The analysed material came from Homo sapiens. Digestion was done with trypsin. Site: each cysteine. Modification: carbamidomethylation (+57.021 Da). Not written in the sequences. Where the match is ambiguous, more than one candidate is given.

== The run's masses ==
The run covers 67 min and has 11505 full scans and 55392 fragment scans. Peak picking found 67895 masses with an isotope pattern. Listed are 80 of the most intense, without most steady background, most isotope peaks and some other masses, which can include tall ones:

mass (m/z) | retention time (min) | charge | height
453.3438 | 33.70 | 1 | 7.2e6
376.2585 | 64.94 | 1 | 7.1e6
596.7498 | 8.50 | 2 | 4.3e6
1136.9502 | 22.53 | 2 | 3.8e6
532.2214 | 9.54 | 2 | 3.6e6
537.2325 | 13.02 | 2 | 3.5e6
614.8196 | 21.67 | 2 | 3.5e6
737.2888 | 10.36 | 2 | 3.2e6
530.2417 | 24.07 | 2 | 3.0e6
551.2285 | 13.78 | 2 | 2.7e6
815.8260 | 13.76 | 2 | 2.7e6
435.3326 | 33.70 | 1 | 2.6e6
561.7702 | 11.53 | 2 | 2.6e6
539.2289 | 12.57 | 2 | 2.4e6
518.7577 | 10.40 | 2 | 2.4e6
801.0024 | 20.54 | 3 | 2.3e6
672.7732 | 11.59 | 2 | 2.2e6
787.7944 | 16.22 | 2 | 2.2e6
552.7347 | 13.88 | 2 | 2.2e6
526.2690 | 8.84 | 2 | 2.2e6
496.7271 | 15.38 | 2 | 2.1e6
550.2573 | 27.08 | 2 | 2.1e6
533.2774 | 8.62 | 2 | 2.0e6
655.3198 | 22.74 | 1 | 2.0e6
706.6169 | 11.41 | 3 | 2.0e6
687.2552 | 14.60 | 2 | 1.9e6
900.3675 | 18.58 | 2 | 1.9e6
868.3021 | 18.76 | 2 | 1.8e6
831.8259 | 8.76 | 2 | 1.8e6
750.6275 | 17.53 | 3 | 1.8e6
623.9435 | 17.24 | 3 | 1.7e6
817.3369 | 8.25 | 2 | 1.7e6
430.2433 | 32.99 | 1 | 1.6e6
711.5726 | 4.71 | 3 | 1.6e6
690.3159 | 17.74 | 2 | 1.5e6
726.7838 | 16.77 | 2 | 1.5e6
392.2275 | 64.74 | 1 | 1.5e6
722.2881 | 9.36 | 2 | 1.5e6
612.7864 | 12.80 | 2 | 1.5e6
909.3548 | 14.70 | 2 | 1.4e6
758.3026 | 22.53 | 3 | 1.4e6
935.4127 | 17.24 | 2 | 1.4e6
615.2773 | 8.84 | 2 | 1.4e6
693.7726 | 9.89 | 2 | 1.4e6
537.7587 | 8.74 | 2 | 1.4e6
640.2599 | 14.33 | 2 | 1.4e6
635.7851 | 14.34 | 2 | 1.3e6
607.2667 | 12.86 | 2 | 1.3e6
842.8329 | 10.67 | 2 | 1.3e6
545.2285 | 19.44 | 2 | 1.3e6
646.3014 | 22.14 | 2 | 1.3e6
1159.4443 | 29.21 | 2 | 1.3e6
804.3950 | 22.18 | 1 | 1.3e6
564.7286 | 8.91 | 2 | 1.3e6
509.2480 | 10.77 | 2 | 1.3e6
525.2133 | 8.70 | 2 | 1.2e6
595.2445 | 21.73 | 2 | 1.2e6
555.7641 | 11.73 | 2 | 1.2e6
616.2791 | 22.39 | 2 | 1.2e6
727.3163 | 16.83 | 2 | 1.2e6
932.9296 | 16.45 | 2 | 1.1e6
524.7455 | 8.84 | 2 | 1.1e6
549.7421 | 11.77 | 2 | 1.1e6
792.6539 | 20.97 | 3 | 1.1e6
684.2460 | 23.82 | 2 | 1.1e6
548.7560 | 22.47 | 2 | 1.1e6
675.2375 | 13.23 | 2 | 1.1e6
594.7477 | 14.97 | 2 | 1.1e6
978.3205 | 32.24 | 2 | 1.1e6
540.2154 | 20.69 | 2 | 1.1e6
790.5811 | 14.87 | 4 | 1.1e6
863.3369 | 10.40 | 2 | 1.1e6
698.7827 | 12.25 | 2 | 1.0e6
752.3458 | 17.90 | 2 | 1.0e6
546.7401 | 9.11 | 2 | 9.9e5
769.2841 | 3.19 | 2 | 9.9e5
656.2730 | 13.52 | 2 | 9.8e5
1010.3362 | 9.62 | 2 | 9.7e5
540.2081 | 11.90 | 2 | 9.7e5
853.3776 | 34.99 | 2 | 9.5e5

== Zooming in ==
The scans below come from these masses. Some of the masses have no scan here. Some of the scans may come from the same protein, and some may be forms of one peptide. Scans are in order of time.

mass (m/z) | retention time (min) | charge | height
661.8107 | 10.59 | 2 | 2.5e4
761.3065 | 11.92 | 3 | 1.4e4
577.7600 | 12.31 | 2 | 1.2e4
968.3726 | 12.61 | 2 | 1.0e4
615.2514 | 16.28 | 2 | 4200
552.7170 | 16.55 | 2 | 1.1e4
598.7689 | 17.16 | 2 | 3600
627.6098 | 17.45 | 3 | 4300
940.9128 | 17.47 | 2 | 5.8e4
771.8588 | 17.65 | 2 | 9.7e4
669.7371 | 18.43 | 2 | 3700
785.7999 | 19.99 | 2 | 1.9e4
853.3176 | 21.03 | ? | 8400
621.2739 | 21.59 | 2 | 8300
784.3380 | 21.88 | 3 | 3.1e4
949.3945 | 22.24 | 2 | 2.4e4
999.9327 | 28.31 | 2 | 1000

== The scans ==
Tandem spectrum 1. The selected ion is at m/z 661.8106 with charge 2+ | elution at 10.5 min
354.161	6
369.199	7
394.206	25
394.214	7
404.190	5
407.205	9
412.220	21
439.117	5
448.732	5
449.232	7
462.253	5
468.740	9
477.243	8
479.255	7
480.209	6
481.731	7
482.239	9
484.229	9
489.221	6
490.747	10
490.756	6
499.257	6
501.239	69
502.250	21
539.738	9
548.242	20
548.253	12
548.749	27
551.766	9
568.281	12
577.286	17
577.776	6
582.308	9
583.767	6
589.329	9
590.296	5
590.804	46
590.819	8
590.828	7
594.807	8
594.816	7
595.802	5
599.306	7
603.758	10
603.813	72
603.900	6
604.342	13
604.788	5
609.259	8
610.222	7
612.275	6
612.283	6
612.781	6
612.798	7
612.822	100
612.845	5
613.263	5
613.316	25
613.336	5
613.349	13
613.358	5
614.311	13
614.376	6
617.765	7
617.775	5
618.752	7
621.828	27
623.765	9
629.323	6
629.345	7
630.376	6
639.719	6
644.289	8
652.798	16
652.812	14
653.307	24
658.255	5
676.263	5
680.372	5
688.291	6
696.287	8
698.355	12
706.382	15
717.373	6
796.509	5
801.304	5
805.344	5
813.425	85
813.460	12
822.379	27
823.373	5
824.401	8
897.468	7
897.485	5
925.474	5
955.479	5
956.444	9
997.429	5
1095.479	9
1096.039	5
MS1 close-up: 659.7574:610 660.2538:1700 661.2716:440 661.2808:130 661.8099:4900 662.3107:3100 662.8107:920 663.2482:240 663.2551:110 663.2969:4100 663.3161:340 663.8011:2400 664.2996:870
Possible sequences:
#1 VQTT[Phospho]PSKPGGDR	strong
Protein: Cell division cycle protein 20 homolog (CDC20, Q12834)
Peaks accounted for:
m/z 404.190: y4
m/z 412.220: b4-H3PO4
m/z 448.732: y9-H3PO4++
m/z 480.209: b9-NH3++
m/z 499.257: y10-H3PO4++
m/z 501.239: y5
m/z 539.738: y10-NH3++
m/z 548.242: y10++
m/z 548.749: y10++ isotope
m/z 603.758: y11-NH3++
m/z 612.275: y11++
m/z 612.781: y11++ isotope
m/z 612.822: p-H3PO4++
m/z 629.345: y6
m/z 652.798: p-H2O++
m/z 653.307: p-NH3++
m/z 676.263: b6-H2O
m/z 698.355: y7-H2O
m/z 805.344: b7-NH3
m/z 813.425: y8
m/z 822.379: b7
m/z 1095.479: y10

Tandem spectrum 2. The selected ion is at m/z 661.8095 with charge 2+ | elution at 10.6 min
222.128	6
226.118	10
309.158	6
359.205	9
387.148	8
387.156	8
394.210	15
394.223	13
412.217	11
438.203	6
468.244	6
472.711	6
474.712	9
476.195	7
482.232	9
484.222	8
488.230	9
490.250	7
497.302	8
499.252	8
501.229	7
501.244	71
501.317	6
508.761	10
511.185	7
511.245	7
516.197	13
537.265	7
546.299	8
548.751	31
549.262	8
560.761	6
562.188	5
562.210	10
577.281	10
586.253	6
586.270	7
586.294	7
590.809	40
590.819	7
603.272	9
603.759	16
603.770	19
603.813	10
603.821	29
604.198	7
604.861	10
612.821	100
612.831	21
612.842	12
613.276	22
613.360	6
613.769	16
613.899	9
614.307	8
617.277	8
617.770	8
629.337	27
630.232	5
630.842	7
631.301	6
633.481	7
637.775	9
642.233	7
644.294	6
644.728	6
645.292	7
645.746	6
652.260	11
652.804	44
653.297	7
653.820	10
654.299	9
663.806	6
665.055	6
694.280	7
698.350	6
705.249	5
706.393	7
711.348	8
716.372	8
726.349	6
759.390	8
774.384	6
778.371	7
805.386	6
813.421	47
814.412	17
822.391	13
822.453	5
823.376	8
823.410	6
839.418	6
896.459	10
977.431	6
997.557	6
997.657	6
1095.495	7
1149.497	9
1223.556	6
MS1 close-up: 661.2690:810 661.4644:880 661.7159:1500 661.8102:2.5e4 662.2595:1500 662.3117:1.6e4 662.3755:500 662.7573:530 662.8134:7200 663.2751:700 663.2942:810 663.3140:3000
The same precursor as scan 1 and at about the same time. Recurring here: scan 1's b7, y5, y6, y8 and y10.
Possible sequences:
#1 VQTT[Phospho]PSKPGGDR	strong
#2 VQT[Phospho]TPSKPGGDR	very weak
Protein: Cell division cycle protein 20 homolog (CDC20, Q12834)
Peaks accounted for under the best match:
m/z 387.156: y4-NH3
m/z 412.217: b4-H3PO4
m/z 468.244: b10-H3PO4++
m/z 484.222: y5-NH3
m/z 499.252: y10-H3PO4++
m/z 501.244: y5
m/z 603.272: y11-H2O++
m/z 603.759: y11-NH3++
m/z 612.821: p-H3PO4++
m/z 629.337: y6
m/z 652.804: p-H2O++
m/z 653.297: p-NH3++
m/z 694.280: b6
m/z 698.350: y7-H2O
m/z 716.372: y7
m/z 813.421: y8
m/z 822.391: b7
m/z 896.459: y9-H3PO4
m/z 1095.495: y10
m/z 1223.556: y11

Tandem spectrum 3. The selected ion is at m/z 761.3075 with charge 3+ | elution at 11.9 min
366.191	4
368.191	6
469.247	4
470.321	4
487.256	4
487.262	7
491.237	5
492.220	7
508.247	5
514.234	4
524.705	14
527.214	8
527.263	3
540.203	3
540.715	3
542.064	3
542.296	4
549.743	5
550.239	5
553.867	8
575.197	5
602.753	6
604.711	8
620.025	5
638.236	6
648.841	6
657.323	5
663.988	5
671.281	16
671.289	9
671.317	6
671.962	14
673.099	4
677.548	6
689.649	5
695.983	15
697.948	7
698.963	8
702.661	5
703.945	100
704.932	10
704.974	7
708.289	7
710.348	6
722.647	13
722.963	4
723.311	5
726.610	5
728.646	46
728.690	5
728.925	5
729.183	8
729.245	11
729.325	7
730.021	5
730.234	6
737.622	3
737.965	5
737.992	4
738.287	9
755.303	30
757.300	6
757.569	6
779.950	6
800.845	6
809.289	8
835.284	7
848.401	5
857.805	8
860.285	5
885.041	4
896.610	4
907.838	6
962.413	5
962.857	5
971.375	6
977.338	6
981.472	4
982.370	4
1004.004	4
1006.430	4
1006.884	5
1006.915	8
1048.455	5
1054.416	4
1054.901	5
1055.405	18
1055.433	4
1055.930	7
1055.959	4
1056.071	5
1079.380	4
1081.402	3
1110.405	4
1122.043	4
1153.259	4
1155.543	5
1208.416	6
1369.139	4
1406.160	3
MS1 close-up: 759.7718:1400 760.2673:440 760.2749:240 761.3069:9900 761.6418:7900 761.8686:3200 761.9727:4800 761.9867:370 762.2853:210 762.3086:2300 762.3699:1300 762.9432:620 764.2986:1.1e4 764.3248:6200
Possible sequences:
#1 ATPAQTPRS[Phospho]EDARS[Phospho]S[Phospho]PSQR	weak
#2 ATPAQT[Phospho]PRSEDARS[Phospho]S[Phospho]PSQR	very weak
Protein: DNA replication licensing factor MCM4 (MCM4, P33991), if the peptide is right
Peaks accounted for under the best match:
m/z 469.247: b5
m/z 487.262: y4
m/z 524.705: y8++
m/z 638.236: y10-NH3++
m/z 703.945: y17+++
m/z 728.646: p-H3PO4+++
m/z 730.234: y11++
m/z 737.622: y18+++
m/z 755.303: p-H2O+++
m/z 962.857: y15-NH3++
m/z 971.375: y15++
m/z 1006.430: y17-H3PO4++
m/z 1006.884: y16++
m/z 1054.416: b18++
m/z 1055.405: y17++

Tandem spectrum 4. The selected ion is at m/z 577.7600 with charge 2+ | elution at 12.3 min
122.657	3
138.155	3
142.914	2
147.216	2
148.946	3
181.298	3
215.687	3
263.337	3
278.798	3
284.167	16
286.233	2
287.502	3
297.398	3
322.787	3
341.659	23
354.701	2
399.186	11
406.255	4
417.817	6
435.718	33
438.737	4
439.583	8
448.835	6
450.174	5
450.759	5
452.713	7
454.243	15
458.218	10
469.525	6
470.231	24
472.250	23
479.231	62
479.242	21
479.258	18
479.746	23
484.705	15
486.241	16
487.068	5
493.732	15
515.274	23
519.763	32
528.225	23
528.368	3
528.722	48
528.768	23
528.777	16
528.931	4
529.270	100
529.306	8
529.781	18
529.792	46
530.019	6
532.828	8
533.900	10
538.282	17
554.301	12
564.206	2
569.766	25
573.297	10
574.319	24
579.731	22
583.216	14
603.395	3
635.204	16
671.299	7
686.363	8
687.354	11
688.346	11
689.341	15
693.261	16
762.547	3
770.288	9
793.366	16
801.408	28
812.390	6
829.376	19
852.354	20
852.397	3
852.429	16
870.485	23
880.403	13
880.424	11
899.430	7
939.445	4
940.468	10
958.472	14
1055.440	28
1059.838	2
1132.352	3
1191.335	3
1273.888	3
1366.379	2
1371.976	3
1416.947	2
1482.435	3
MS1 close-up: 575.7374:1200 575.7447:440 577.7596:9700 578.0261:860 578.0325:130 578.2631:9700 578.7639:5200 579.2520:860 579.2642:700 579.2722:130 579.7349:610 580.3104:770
Possible sequences:
#1 VSS[Phospho]LDTSTHK	very strong
Protein: ATP-dependent RNA helicase DDX50 (DDX50, Q9BQ39)
Peaks accounted for:
m/z 284.167: y2
m/z 435.718: y8-H3PO4++
m/z 454.243: y4-H2O
m/z 472.250: y4
m/z 479.231: y9-H3PO4++
m/z 484.705: y8++
m/z 528.225: y9++
m/z 528.768: p-H3PO4++
m/z 564.206: b5-H2O
m/z 573.297: y5
m/z 671.299: y6-NH3
m/z 770.288: b7
m/z 801.408: y7
m/z 1055.440: y9

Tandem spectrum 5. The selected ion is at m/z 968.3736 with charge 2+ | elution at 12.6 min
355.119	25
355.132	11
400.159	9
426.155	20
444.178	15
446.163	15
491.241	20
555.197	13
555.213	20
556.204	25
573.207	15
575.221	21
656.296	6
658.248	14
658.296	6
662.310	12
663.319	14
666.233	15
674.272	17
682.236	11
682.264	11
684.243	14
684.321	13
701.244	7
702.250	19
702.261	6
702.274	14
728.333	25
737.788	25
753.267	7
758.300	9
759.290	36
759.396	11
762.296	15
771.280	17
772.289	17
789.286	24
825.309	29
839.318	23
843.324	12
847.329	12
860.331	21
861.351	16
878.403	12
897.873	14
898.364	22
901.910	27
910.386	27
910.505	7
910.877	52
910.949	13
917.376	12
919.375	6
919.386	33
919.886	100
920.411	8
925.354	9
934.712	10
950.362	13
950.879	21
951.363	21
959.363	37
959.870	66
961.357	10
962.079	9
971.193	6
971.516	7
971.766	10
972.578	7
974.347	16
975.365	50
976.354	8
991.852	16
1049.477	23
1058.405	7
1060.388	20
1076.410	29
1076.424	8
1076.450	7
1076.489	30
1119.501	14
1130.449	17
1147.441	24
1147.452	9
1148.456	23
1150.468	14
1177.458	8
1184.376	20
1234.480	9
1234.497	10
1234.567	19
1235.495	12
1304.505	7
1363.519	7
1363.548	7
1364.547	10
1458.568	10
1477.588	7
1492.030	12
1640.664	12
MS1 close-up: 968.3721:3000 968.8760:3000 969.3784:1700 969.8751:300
Possible sequences:
#1 EGGEAEESATDTTS[Phospho]ETNK	moderate
#2 EGGEAEESATDTTSET[Phospho]NK	very weak
#3 EGGEAEESATDTT[Phospho]SETNK	very weak
Protein: Phosphoprotein associated with glycosphingolipid-enriched microdomains 1 (PAG1, Q9NWQ8)
Peaks accounted for under the best match:
m/z 355.119: b4-H2O
m/z 426.155: b5-H2O
m/z 444.178: b5
m/z 491.241: y4
m/z 555.197: b6-H2O
m/z 573.207: b6
m/z 658.248: y5
m/z 682.264: y12++
m/z 684.243: b7-H2O
m/z 702.261: b7
m/z 737.788: y13-H2O++
m/z 759.290: y6
m/z 771.280: b8-H2O
m/z 789.286: b8
m/z 843.324: y7-NH3
m/z 860.331: b9
m/z 919.386: p-H3PO4++
m/z 959.363: p-H2O++
m/z 959.870: p-NH3++
m/z 961.357: b10
m/z 975.365: y8
m/z 1049.477: y10-H3PO4
m/z 1058.405: b11-H2O
m/z 1076.410: b11
m/z 1147.452: y10
m/z 1177.458: b12
m/z 1234.480: y11
m/z 1363.519: y12

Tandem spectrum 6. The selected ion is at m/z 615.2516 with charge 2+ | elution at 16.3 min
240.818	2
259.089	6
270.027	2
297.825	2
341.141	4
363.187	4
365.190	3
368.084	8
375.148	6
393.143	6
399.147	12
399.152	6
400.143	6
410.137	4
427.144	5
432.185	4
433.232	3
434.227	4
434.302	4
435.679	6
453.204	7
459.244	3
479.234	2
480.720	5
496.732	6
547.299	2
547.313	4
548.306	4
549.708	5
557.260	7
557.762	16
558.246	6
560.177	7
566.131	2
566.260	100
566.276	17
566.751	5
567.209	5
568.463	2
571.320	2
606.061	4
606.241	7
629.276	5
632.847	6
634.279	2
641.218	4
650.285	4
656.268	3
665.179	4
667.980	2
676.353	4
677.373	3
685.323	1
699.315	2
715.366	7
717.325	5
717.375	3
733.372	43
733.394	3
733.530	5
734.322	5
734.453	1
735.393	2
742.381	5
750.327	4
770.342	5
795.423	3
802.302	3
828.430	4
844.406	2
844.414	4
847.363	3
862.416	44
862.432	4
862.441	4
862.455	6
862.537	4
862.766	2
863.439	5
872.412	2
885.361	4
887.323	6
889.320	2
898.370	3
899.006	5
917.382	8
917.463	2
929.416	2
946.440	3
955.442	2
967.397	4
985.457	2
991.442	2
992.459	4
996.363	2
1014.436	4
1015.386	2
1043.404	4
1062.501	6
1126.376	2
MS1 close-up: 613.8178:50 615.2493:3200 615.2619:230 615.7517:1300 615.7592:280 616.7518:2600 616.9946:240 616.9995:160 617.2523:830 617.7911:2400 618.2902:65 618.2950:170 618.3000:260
Possible sequences:
#1 S[Phospho]AEEGELAESK	very strong
Protein: 182 kDa tankyrase-1-binding protein (TNKS1BP1, Q9C0C2)
Peaks accounted for:
m/z 363.187: y3
m/z 368.084: b3
m/z 399.152: b4-H3PO4
m/z 434.227: y4
m/z 547.313: y5
m/z 566.260: p-H3PO4++
m/z 606.241: p-H2O++
m/z 665.179: b6-H2O
m/z 676.353: y6
m/z 715.366: y7-H2O
m/z 733.372: y7
m/z 844.406: y8-H2O
m/z 862.416: y8
m/z 898.370: b9-H3PO4
m/z 991.442: y9
m/z 996.363: b9
m/z 1062.501: y10

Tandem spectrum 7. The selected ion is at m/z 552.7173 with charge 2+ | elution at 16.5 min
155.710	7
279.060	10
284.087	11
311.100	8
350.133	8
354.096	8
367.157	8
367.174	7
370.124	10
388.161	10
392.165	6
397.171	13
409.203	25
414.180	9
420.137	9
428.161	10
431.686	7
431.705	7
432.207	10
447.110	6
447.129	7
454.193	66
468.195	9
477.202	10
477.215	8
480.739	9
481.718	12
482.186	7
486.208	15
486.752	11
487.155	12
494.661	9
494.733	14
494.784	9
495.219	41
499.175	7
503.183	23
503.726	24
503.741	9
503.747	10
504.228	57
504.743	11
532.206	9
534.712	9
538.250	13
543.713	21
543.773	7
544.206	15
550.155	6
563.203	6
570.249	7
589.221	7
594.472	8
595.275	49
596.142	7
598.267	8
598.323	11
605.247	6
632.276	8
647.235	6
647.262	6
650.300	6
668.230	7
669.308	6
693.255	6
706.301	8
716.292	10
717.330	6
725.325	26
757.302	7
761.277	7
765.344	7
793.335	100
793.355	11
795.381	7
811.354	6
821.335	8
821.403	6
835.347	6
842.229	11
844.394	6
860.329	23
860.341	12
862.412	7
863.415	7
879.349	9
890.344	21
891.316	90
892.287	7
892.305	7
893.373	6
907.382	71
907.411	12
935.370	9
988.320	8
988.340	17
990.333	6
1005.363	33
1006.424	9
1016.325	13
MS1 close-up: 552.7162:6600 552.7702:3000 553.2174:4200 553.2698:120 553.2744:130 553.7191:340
Possible sequences:
#1 VNS[Phospho]EGEFDK	very strong
Protein: Ubiquitin carboxyl-terminal hydrolase 33 (USP33, Q8TEY7)
Peaks accounted for:
m/z 397.171: y7-H3PO4++
m/z 409.203: y3
m/z 454.193: y8-H3PO4++
m/z 494.661: y8-NH3++
m/z 503.183: y8++
m/z 503.726: p-H3PO4++
m/z 538.250: y4
m/z 543.713: p-H2O++
m/z 544.206: p-NH3++
m/z 550.155: b5-NH3
m/z 595.275: y5
m/z 706.301: y6-H2O
m/z 793.335: y7-H3PO4
m/z 860.341: b8-H3PO4
m/z 891.316: y7
m/z 907.382: y8-H3PO4
m/z 988.320: y8-NH3
m/z 1005.363: y8

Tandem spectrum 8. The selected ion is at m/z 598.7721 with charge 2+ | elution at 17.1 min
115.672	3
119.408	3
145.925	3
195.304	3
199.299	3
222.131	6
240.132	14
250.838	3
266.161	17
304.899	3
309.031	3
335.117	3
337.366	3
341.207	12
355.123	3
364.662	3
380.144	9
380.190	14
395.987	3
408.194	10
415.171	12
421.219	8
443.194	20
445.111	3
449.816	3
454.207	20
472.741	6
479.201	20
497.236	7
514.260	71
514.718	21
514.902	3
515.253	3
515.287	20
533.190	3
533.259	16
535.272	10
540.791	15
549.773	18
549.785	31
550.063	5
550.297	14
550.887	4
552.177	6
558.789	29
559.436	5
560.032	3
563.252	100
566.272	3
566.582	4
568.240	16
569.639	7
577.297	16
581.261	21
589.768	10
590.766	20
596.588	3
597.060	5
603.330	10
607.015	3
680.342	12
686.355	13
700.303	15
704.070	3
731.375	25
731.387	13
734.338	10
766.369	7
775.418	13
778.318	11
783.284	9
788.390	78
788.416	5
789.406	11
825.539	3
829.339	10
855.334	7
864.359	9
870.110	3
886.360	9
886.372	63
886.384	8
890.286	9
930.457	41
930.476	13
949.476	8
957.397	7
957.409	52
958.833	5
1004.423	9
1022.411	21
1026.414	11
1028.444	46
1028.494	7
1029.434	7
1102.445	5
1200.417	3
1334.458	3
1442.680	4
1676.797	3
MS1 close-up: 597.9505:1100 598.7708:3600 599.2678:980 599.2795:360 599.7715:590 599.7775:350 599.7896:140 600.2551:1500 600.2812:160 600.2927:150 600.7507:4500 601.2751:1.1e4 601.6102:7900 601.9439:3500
Possible sequences:
#1 APAAGESLS[Phospho]GTR	weak
#2 APAAGESLSGT[Phospho]R	very weak
#3 APAAGES[Phospho]LSGTR	very weak
Protein: TBC1 domain family member 10A (TBC1D10A, Q9BXI6)
Peaks accounted for under the best match:
m/z 240.132: b3
m/z 415.171: y7++
m/z 479.201: y9++
m/z 497.236: b6
m/z 514.260: y11-H3PO4++
m/z 514.718: y10++
m/z 515.287: y5-H3PO4
m/z 549.785: p-H3PO4++
m/z 563.252: y11++
m/z 589.768: p-H2O++
m/z 700.303: y6
m/z 731.375: y7-H3PO4
m/z 766.369: b9-H3PO4
m/z 788.390: y8-H3PO4
m/z 829.339: y7
m/z 864.359: b9
m/z 886.372: y8
m/z 930.457: y10-H3PO4
m/z 957.409: y9
m/z 1004.423: b11-H2O
m/z 1022.411: b11
m/z 1028.444: y10

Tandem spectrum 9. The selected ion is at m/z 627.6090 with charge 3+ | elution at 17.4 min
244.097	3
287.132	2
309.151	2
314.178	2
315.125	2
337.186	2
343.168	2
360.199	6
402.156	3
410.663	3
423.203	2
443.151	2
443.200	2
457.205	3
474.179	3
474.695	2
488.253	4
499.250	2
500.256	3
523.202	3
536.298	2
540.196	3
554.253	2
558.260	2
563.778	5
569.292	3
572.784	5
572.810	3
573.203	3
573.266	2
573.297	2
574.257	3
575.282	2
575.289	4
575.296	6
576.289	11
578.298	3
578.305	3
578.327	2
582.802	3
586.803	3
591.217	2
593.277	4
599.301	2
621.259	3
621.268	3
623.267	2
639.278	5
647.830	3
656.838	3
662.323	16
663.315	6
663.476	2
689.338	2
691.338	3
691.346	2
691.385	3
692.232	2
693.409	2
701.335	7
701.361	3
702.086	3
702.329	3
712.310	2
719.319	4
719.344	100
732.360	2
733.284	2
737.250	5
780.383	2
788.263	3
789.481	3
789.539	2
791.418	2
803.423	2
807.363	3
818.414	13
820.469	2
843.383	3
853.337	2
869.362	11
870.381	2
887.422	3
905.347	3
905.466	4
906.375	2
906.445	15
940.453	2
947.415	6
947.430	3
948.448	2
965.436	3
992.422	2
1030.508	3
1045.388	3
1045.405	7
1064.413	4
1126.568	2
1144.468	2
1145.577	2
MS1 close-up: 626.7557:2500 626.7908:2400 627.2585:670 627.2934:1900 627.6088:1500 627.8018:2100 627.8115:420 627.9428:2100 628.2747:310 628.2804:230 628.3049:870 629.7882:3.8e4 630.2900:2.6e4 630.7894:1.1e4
Possible sequences:
#1 GDAASS[Phospho]PAPAASVGSSQGGAR	strong
Protein: Chromosome transmission fidelity protein 18 homolog (CHTF18, Q8WVB6)
Peaks accounted for:
m/z 244.097: b3
m/z 315.125: b4
m/z 337.186: internal-PAPA
m/z 343.168: y4-NH3
m/z 360.199: y4
m/z 402.156: b5
m/z 488.253: y5
m/z 558.260: y6-NH3
m/z 563.778: y13-H2O++
m/z 572.784: y13++
m/z 575.289: y6
m/z 599.301: y14-H2O++
m/z 639.278: b8-H3PO4
m/z 647.830: y15-H2O++
m/z 656.838: y15++
m/z 662.323: y7
m/z 691.346: y16-H3PO4++
m/z 701.335: y8-H2O
m/z 702.329: y8-NH3
m/z 719.344: y8
m/z 737.250: b8
m/z 807.363: b10-H3PO4
m/z 818.414: y9
m/z 887.422: y10-H2O
m/z 905.347: b10
m/z 965.436: b12-H3PO4
m/z 1030.508: y12-NH3
m/z 1045.405: b12-H2O
m/z 1126.568: y13-H2O
m/z 1144.468: b13-H2O

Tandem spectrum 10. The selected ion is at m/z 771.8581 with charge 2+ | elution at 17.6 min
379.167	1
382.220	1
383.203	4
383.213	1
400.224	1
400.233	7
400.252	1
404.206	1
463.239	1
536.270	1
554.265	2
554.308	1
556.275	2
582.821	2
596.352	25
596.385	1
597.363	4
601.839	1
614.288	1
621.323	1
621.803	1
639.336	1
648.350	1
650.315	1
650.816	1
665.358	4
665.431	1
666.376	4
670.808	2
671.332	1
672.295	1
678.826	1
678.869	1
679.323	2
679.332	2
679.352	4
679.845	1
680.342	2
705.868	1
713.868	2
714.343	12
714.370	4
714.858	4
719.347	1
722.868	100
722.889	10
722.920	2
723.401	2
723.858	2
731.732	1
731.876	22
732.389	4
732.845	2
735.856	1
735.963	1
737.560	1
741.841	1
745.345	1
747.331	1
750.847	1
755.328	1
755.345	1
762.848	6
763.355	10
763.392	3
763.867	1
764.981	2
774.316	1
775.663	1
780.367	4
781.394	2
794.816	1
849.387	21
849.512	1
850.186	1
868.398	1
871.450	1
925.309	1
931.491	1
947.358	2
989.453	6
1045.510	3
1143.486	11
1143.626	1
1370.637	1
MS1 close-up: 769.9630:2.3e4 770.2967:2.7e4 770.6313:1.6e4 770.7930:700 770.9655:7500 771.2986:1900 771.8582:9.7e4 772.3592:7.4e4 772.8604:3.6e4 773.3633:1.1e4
Possible sequences:
#1 DAGGPRPES[Phospho]PVPAGR	very strong
Protein: Phosphatidylserine synthase 2 (PTDSS2, Q9BVG9)
Peaks accounted for:
m/z 382.220: y4-H2O
m/z 383.203: y4-NH3
m/z 400.233: y4
m/z 554.265: b6
m/z 596.352: y6
m/z 621.803: y11++
m/z 650.315: y12++
m/z 650.816: y12++ isotope
m/z 665.358: y14-H3PO4++
m/z 678.826: y13++
m/z 679.332: y13++ isotope
m/z 714.343: y14++
m/z 722.868: p-H3PO4++
m/z 745.345: y7-H2O
m/z 762.848: p-H2O++
m/z 763.355: y7
m/z 780.367: b8
m/z 849.387: b9-H3PO4
m/z 947.358: b9
m/z 989.453: y9
m/z 1045.510: b11-H3PO4
m/z 1143.486: b11

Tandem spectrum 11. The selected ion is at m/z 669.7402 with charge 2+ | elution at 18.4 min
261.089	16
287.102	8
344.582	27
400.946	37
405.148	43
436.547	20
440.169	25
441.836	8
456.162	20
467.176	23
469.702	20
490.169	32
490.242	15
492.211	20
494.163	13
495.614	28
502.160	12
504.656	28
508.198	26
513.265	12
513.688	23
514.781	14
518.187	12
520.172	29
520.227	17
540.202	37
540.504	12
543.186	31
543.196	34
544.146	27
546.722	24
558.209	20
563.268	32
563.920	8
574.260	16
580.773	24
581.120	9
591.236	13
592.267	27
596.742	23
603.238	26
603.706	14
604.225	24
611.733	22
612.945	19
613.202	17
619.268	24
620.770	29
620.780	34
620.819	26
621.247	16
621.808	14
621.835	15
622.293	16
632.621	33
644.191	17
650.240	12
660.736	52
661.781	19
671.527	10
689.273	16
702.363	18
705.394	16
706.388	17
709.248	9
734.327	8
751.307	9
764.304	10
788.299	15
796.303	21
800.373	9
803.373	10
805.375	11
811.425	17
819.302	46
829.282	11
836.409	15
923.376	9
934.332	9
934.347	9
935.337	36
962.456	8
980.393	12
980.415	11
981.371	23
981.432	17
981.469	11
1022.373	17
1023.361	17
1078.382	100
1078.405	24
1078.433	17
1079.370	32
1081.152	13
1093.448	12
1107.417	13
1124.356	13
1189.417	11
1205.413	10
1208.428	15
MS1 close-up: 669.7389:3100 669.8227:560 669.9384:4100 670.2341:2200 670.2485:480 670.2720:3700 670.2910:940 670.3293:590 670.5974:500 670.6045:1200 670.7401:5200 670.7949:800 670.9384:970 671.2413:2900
Possible sequences:
#1 MEGSDFESS[Phospho]GGR	moderate
#2 MEGSDFES[Phospho]SGGR	very weak
Protein: Inhibitor of growth protein 5 (ING5, Q8WYH8)
Peaks accounted for under the best match:
m/z 261.089: b2
m/z 405.148: b4
m/z 456.162: y4
m/z 502.160: b5-H2O
m/z 520.172: b5
m/z 543.196: y5
m/z 574.260: y6-H3PO4
m/z 604.225: y11++
m/z 660.736: p-H2O++
m/z 819.302: y7
m/z 923.376: y9-H3PO4
m/z 934.332: y8
m/z 980.415: y10-H3PO4
m/z 1078.382: y10
m/z 1189.417: y11-H2O

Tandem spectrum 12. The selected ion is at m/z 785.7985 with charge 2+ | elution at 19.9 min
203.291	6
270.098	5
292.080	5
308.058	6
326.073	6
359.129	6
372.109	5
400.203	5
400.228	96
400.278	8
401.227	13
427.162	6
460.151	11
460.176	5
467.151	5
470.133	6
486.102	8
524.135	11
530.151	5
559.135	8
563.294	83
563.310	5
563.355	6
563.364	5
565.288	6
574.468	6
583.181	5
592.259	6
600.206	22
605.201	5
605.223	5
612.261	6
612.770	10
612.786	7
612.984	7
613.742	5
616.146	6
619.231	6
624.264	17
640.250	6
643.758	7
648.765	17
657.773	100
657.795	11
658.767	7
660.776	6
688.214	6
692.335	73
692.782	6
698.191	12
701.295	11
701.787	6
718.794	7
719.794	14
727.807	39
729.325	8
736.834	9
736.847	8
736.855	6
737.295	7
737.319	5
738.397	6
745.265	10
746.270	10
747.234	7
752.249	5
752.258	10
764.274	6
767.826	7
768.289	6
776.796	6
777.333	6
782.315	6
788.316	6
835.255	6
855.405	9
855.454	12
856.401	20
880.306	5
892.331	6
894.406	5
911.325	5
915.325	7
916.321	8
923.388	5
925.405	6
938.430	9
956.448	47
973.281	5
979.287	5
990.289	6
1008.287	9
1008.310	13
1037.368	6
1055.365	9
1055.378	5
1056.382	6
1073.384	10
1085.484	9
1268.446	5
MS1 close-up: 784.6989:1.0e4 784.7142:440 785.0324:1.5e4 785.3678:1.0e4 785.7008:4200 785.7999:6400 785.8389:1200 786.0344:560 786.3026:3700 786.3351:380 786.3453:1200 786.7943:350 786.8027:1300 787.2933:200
Possible sequences:
#1 ASS[Phospho]CETYEYPQR	strong
#2 AS[Phospho]SCETYEYPQR	very weak
Protein: GRB2-associated-binding protein 2 (GAB2, Q9UQC2)
Peaks accounted for under the best match:
m/z 308.058: b3-H2O
m/z 326.073: b3
m/z 400.228: y3
m/z 486.102: b4
m/z 563.294: y4
m/z 657.773: y10-H3PO4++
m/z 692.335: y5
m/z 698.191: b6-H2O
m/z 701.295: y11-H3PO4++
m/z 776.796: p-H2O++
m/z 855.405: y6
m/z 938.430: y7-H2O
m/z 956.448: y7
m/z 990.289: b8-H2O
m/z 1008.310: b8
m/z 1073.384: b9-H3PO4
m/z 1085.484: y8

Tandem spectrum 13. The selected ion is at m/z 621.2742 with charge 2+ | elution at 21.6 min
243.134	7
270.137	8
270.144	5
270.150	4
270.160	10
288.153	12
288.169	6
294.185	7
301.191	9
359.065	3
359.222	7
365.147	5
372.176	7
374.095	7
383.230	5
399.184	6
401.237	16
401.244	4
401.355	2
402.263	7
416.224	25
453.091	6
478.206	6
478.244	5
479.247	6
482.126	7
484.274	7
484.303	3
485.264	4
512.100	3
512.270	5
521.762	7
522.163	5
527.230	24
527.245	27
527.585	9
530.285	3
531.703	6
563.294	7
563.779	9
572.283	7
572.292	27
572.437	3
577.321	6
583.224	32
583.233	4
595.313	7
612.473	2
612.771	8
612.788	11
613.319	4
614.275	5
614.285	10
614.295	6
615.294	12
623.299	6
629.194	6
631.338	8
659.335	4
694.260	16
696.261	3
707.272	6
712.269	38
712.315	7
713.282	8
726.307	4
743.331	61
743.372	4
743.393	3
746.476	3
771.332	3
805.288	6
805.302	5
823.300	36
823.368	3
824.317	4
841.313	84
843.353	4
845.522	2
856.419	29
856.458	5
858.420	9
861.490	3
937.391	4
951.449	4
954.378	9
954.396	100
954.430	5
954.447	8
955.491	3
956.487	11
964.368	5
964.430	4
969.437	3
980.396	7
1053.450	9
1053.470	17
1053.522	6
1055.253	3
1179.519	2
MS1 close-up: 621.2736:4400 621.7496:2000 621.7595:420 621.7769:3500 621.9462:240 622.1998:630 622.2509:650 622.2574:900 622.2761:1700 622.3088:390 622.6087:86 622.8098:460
Possible sequences:
#1 TSVLEES[Phospho]GPSR	strong
Protein: Centromere protein C (CENPC, Q03188)
Peaks accounted for:
m/z 243.134: internal-LE
m/z 270.144: b3-H2O
m/z 288.153: b3
m/z 372.176: y7-H3PO4++
m/z 383.230: b4-H2O
m/z 401.237: b4
m/z 416.224: y4
m/z 478.244: y9-H3PO4++
m/z 512.270: b5-H2O
m/z 521.762: y10-H3PO4++
m/z 527.230: y9++
m/z 530.285: b5
m/z 572.283: p-H3PO4++
m/z 583.224: y5
m/z 612.771: p-NH3++
m/z 614.285: y6-H3PO4
m/z 659.335: b6
m/z 694.260: y6-H2O
m/z 712.269: y6
m/z 743.331: y7-H3PO4
m/z 823.300: y7-H2O
m/z 841.313: y7
m/z 856.419: y8-H3PO4
m/z 954.396: y8
m/z 955.491: y9-H3PO4
m/z 969.437: b10-H3PO4
m/z 980.396: b9
m/z 1053.470: y9

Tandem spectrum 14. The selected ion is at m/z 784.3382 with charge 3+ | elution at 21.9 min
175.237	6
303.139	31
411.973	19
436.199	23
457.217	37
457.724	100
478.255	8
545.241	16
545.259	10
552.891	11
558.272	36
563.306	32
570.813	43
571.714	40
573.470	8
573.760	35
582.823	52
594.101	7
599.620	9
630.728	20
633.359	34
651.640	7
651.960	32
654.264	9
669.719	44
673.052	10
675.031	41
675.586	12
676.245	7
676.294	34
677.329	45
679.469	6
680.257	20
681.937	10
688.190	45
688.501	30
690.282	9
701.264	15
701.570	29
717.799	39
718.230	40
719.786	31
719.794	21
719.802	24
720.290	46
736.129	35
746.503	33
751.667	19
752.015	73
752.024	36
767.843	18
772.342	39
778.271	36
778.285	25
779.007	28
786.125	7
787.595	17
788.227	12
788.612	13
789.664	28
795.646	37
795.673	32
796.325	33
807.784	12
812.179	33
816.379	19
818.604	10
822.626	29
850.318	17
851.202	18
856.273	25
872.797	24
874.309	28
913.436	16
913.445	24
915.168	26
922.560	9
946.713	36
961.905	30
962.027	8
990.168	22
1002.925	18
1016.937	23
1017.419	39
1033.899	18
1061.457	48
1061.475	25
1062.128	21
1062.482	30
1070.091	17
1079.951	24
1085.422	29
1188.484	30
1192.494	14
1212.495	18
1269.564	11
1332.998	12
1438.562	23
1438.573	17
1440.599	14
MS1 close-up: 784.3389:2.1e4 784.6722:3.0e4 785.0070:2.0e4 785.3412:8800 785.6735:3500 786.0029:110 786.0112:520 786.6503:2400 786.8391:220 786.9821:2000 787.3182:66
Possible sequences:
#1 TEAQDLCRAS[Phospho]PEPPGPESSSR	very weak
#2 T[Phospho]EAQDLCRASPEPPGPESSSR	very weak
Protein: 182 kDa tankyrase-1-binding protein (TNKS1BP1, Q9C0C2), if the peptide is right
Peaks accounted for under the best match:
m/z 457.217: y9++
m/z 719.786: b12++
m/z 720.290: b12++ isotope
m/z 751.667: p-H3PO4+++
m/z 767.843: b14-H3PO4++
m/z 816.379: y8
m/z 913.436: y9
m/z 1016.937: y18-NH3++
m/z 1079.951: b20-H2O++
m/z 1438.562: b12

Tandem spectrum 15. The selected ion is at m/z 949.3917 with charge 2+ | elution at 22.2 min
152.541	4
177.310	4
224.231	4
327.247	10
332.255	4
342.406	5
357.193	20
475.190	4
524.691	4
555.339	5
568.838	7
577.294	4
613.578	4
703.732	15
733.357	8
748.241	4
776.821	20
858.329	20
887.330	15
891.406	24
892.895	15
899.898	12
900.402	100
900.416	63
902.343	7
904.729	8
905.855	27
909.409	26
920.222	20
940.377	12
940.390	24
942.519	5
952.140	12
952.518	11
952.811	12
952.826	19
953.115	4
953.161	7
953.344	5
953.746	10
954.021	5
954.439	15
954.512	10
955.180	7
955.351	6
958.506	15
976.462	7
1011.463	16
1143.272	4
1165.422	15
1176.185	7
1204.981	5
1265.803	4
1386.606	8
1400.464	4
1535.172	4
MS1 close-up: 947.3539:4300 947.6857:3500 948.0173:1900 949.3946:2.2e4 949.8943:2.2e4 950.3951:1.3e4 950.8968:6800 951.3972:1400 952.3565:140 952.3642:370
Possible sequences:
#1 RAETFAGYDCTNS[Phospho]PTK	weak
#2 RAETFAGYDCTNSPT[Phospho]K	very weak
#3 RAETFAGYDCT[Phospho]NSPTK	very weak
Protein: Rho guanine nucleotide exchange factor 18 (ARHGEF18, Q6ZSZ5)
Peaks accounted for under the best match:
m/z 357.193: b3
m/z 733.357: b7
m/z 776.821: b14-H3PO4++
m/z 887.330: y7
m/z 900.402: p-H3PO4++
m/z 940.390: p-H2O++
m/z 1011.463: b9
m/z 1165.422: y9

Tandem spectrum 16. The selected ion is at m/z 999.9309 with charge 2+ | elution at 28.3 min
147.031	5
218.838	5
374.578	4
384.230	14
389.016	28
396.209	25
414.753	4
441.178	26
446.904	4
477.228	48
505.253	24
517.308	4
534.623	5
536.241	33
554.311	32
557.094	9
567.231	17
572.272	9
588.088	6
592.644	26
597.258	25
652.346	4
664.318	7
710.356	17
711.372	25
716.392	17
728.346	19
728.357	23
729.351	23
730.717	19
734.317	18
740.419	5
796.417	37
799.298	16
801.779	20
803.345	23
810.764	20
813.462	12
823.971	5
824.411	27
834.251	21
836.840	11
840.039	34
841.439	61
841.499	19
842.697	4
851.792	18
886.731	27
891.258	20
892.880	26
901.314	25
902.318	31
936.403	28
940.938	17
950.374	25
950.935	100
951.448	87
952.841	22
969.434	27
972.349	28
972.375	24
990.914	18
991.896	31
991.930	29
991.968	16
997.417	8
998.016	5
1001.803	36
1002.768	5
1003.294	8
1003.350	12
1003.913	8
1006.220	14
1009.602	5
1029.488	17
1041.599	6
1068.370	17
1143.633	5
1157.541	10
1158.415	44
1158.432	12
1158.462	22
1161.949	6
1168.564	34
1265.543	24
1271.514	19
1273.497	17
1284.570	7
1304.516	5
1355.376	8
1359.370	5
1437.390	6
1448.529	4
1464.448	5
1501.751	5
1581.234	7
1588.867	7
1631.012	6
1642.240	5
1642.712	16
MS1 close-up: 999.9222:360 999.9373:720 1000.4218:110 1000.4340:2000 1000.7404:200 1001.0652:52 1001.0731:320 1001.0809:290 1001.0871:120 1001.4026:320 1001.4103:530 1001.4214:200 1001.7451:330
Possible sequences:
#1 GALSENGVIGEAS[Phospho]PCGSEGK	strong
Protein: Chromatin remodeling regulator CECR2 (CECR2, Q9BXF3)
Peaks accounted for:
m/z 477.228: y5
m/z 572.272: b6
m/z 710.356: b8-H2O
m/z 728.357: b8
m/z 734.317: y7
m/z 803.345: y8-H3PO4
m/z 824.411: b9-NH3
m/z 841.439: b9
m/z 901.314: y8
m/z 950.935: p-H3PO4++
m/z 972.349: y9
m/z 990.914: p-H2O++
m/z 1158.415: y11
m/z 1265.543: b13
m/z 1271.514: y12

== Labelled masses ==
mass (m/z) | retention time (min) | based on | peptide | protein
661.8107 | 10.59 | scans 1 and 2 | VQTT[Phospho]PSKPGGDR | CDC20
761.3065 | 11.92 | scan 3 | ATPAQTPRS[Phospho]EDARS[Phospho]S[Phospho]PSQR (only a guess) | MCM4, if the peptide is right
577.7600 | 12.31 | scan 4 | VSS[Phospho]LDTSTHK | DDX50
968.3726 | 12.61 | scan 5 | EGGEAEESATDTTS[Phospho]ETNK (site uncertain) | PAG1
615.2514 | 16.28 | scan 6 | S[Phospho]AEEGELAESK | TNKS1BP1
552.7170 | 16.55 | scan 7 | VNS[Phospho]EGEFDK | USP33
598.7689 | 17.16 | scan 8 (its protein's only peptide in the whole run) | APAAGESLS[Phospho]GTR (site uncertain) | TBC1D10A (rests on one peptide)
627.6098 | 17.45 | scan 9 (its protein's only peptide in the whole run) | GDAASS[Phospho]PAPAASVGSSQGGAR | CHTF18 (rests on one peptide)
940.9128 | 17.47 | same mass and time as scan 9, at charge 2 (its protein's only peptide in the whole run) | GDAASS[Phospho]PAPAASVGSSQGGAR | CHTF18 (rests on one peptide)
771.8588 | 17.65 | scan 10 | DAGGPRPES[Phospho]PVPAGR | PTDSS2
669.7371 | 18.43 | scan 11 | MEGSDFESS[Phospho]GGR (site uncertain) | ING5
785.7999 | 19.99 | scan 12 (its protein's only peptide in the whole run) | ASS[Phospho]CETYEYPQR (site uncertain) | GAB2 (rests on one peptide)
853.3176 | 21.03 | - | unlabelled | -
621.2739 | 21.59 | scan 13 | TSVLEES[Phospho]GPSR | CENPC
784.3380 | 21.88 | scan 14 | TEAQDLCRAS[Phospho]PEPPGPESSSR (only a guess) | TNKS1BP1, if the peptide is right
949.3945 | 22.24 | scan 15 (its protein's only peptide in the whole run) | RAETFAGYDCTNS[Phospho]PTK (site uncertain) | ARHGEF18 (rests on one peptide)
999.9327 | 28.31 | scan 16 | GALSENGVIGEAS[Phospho]PCGSEGK | CECR2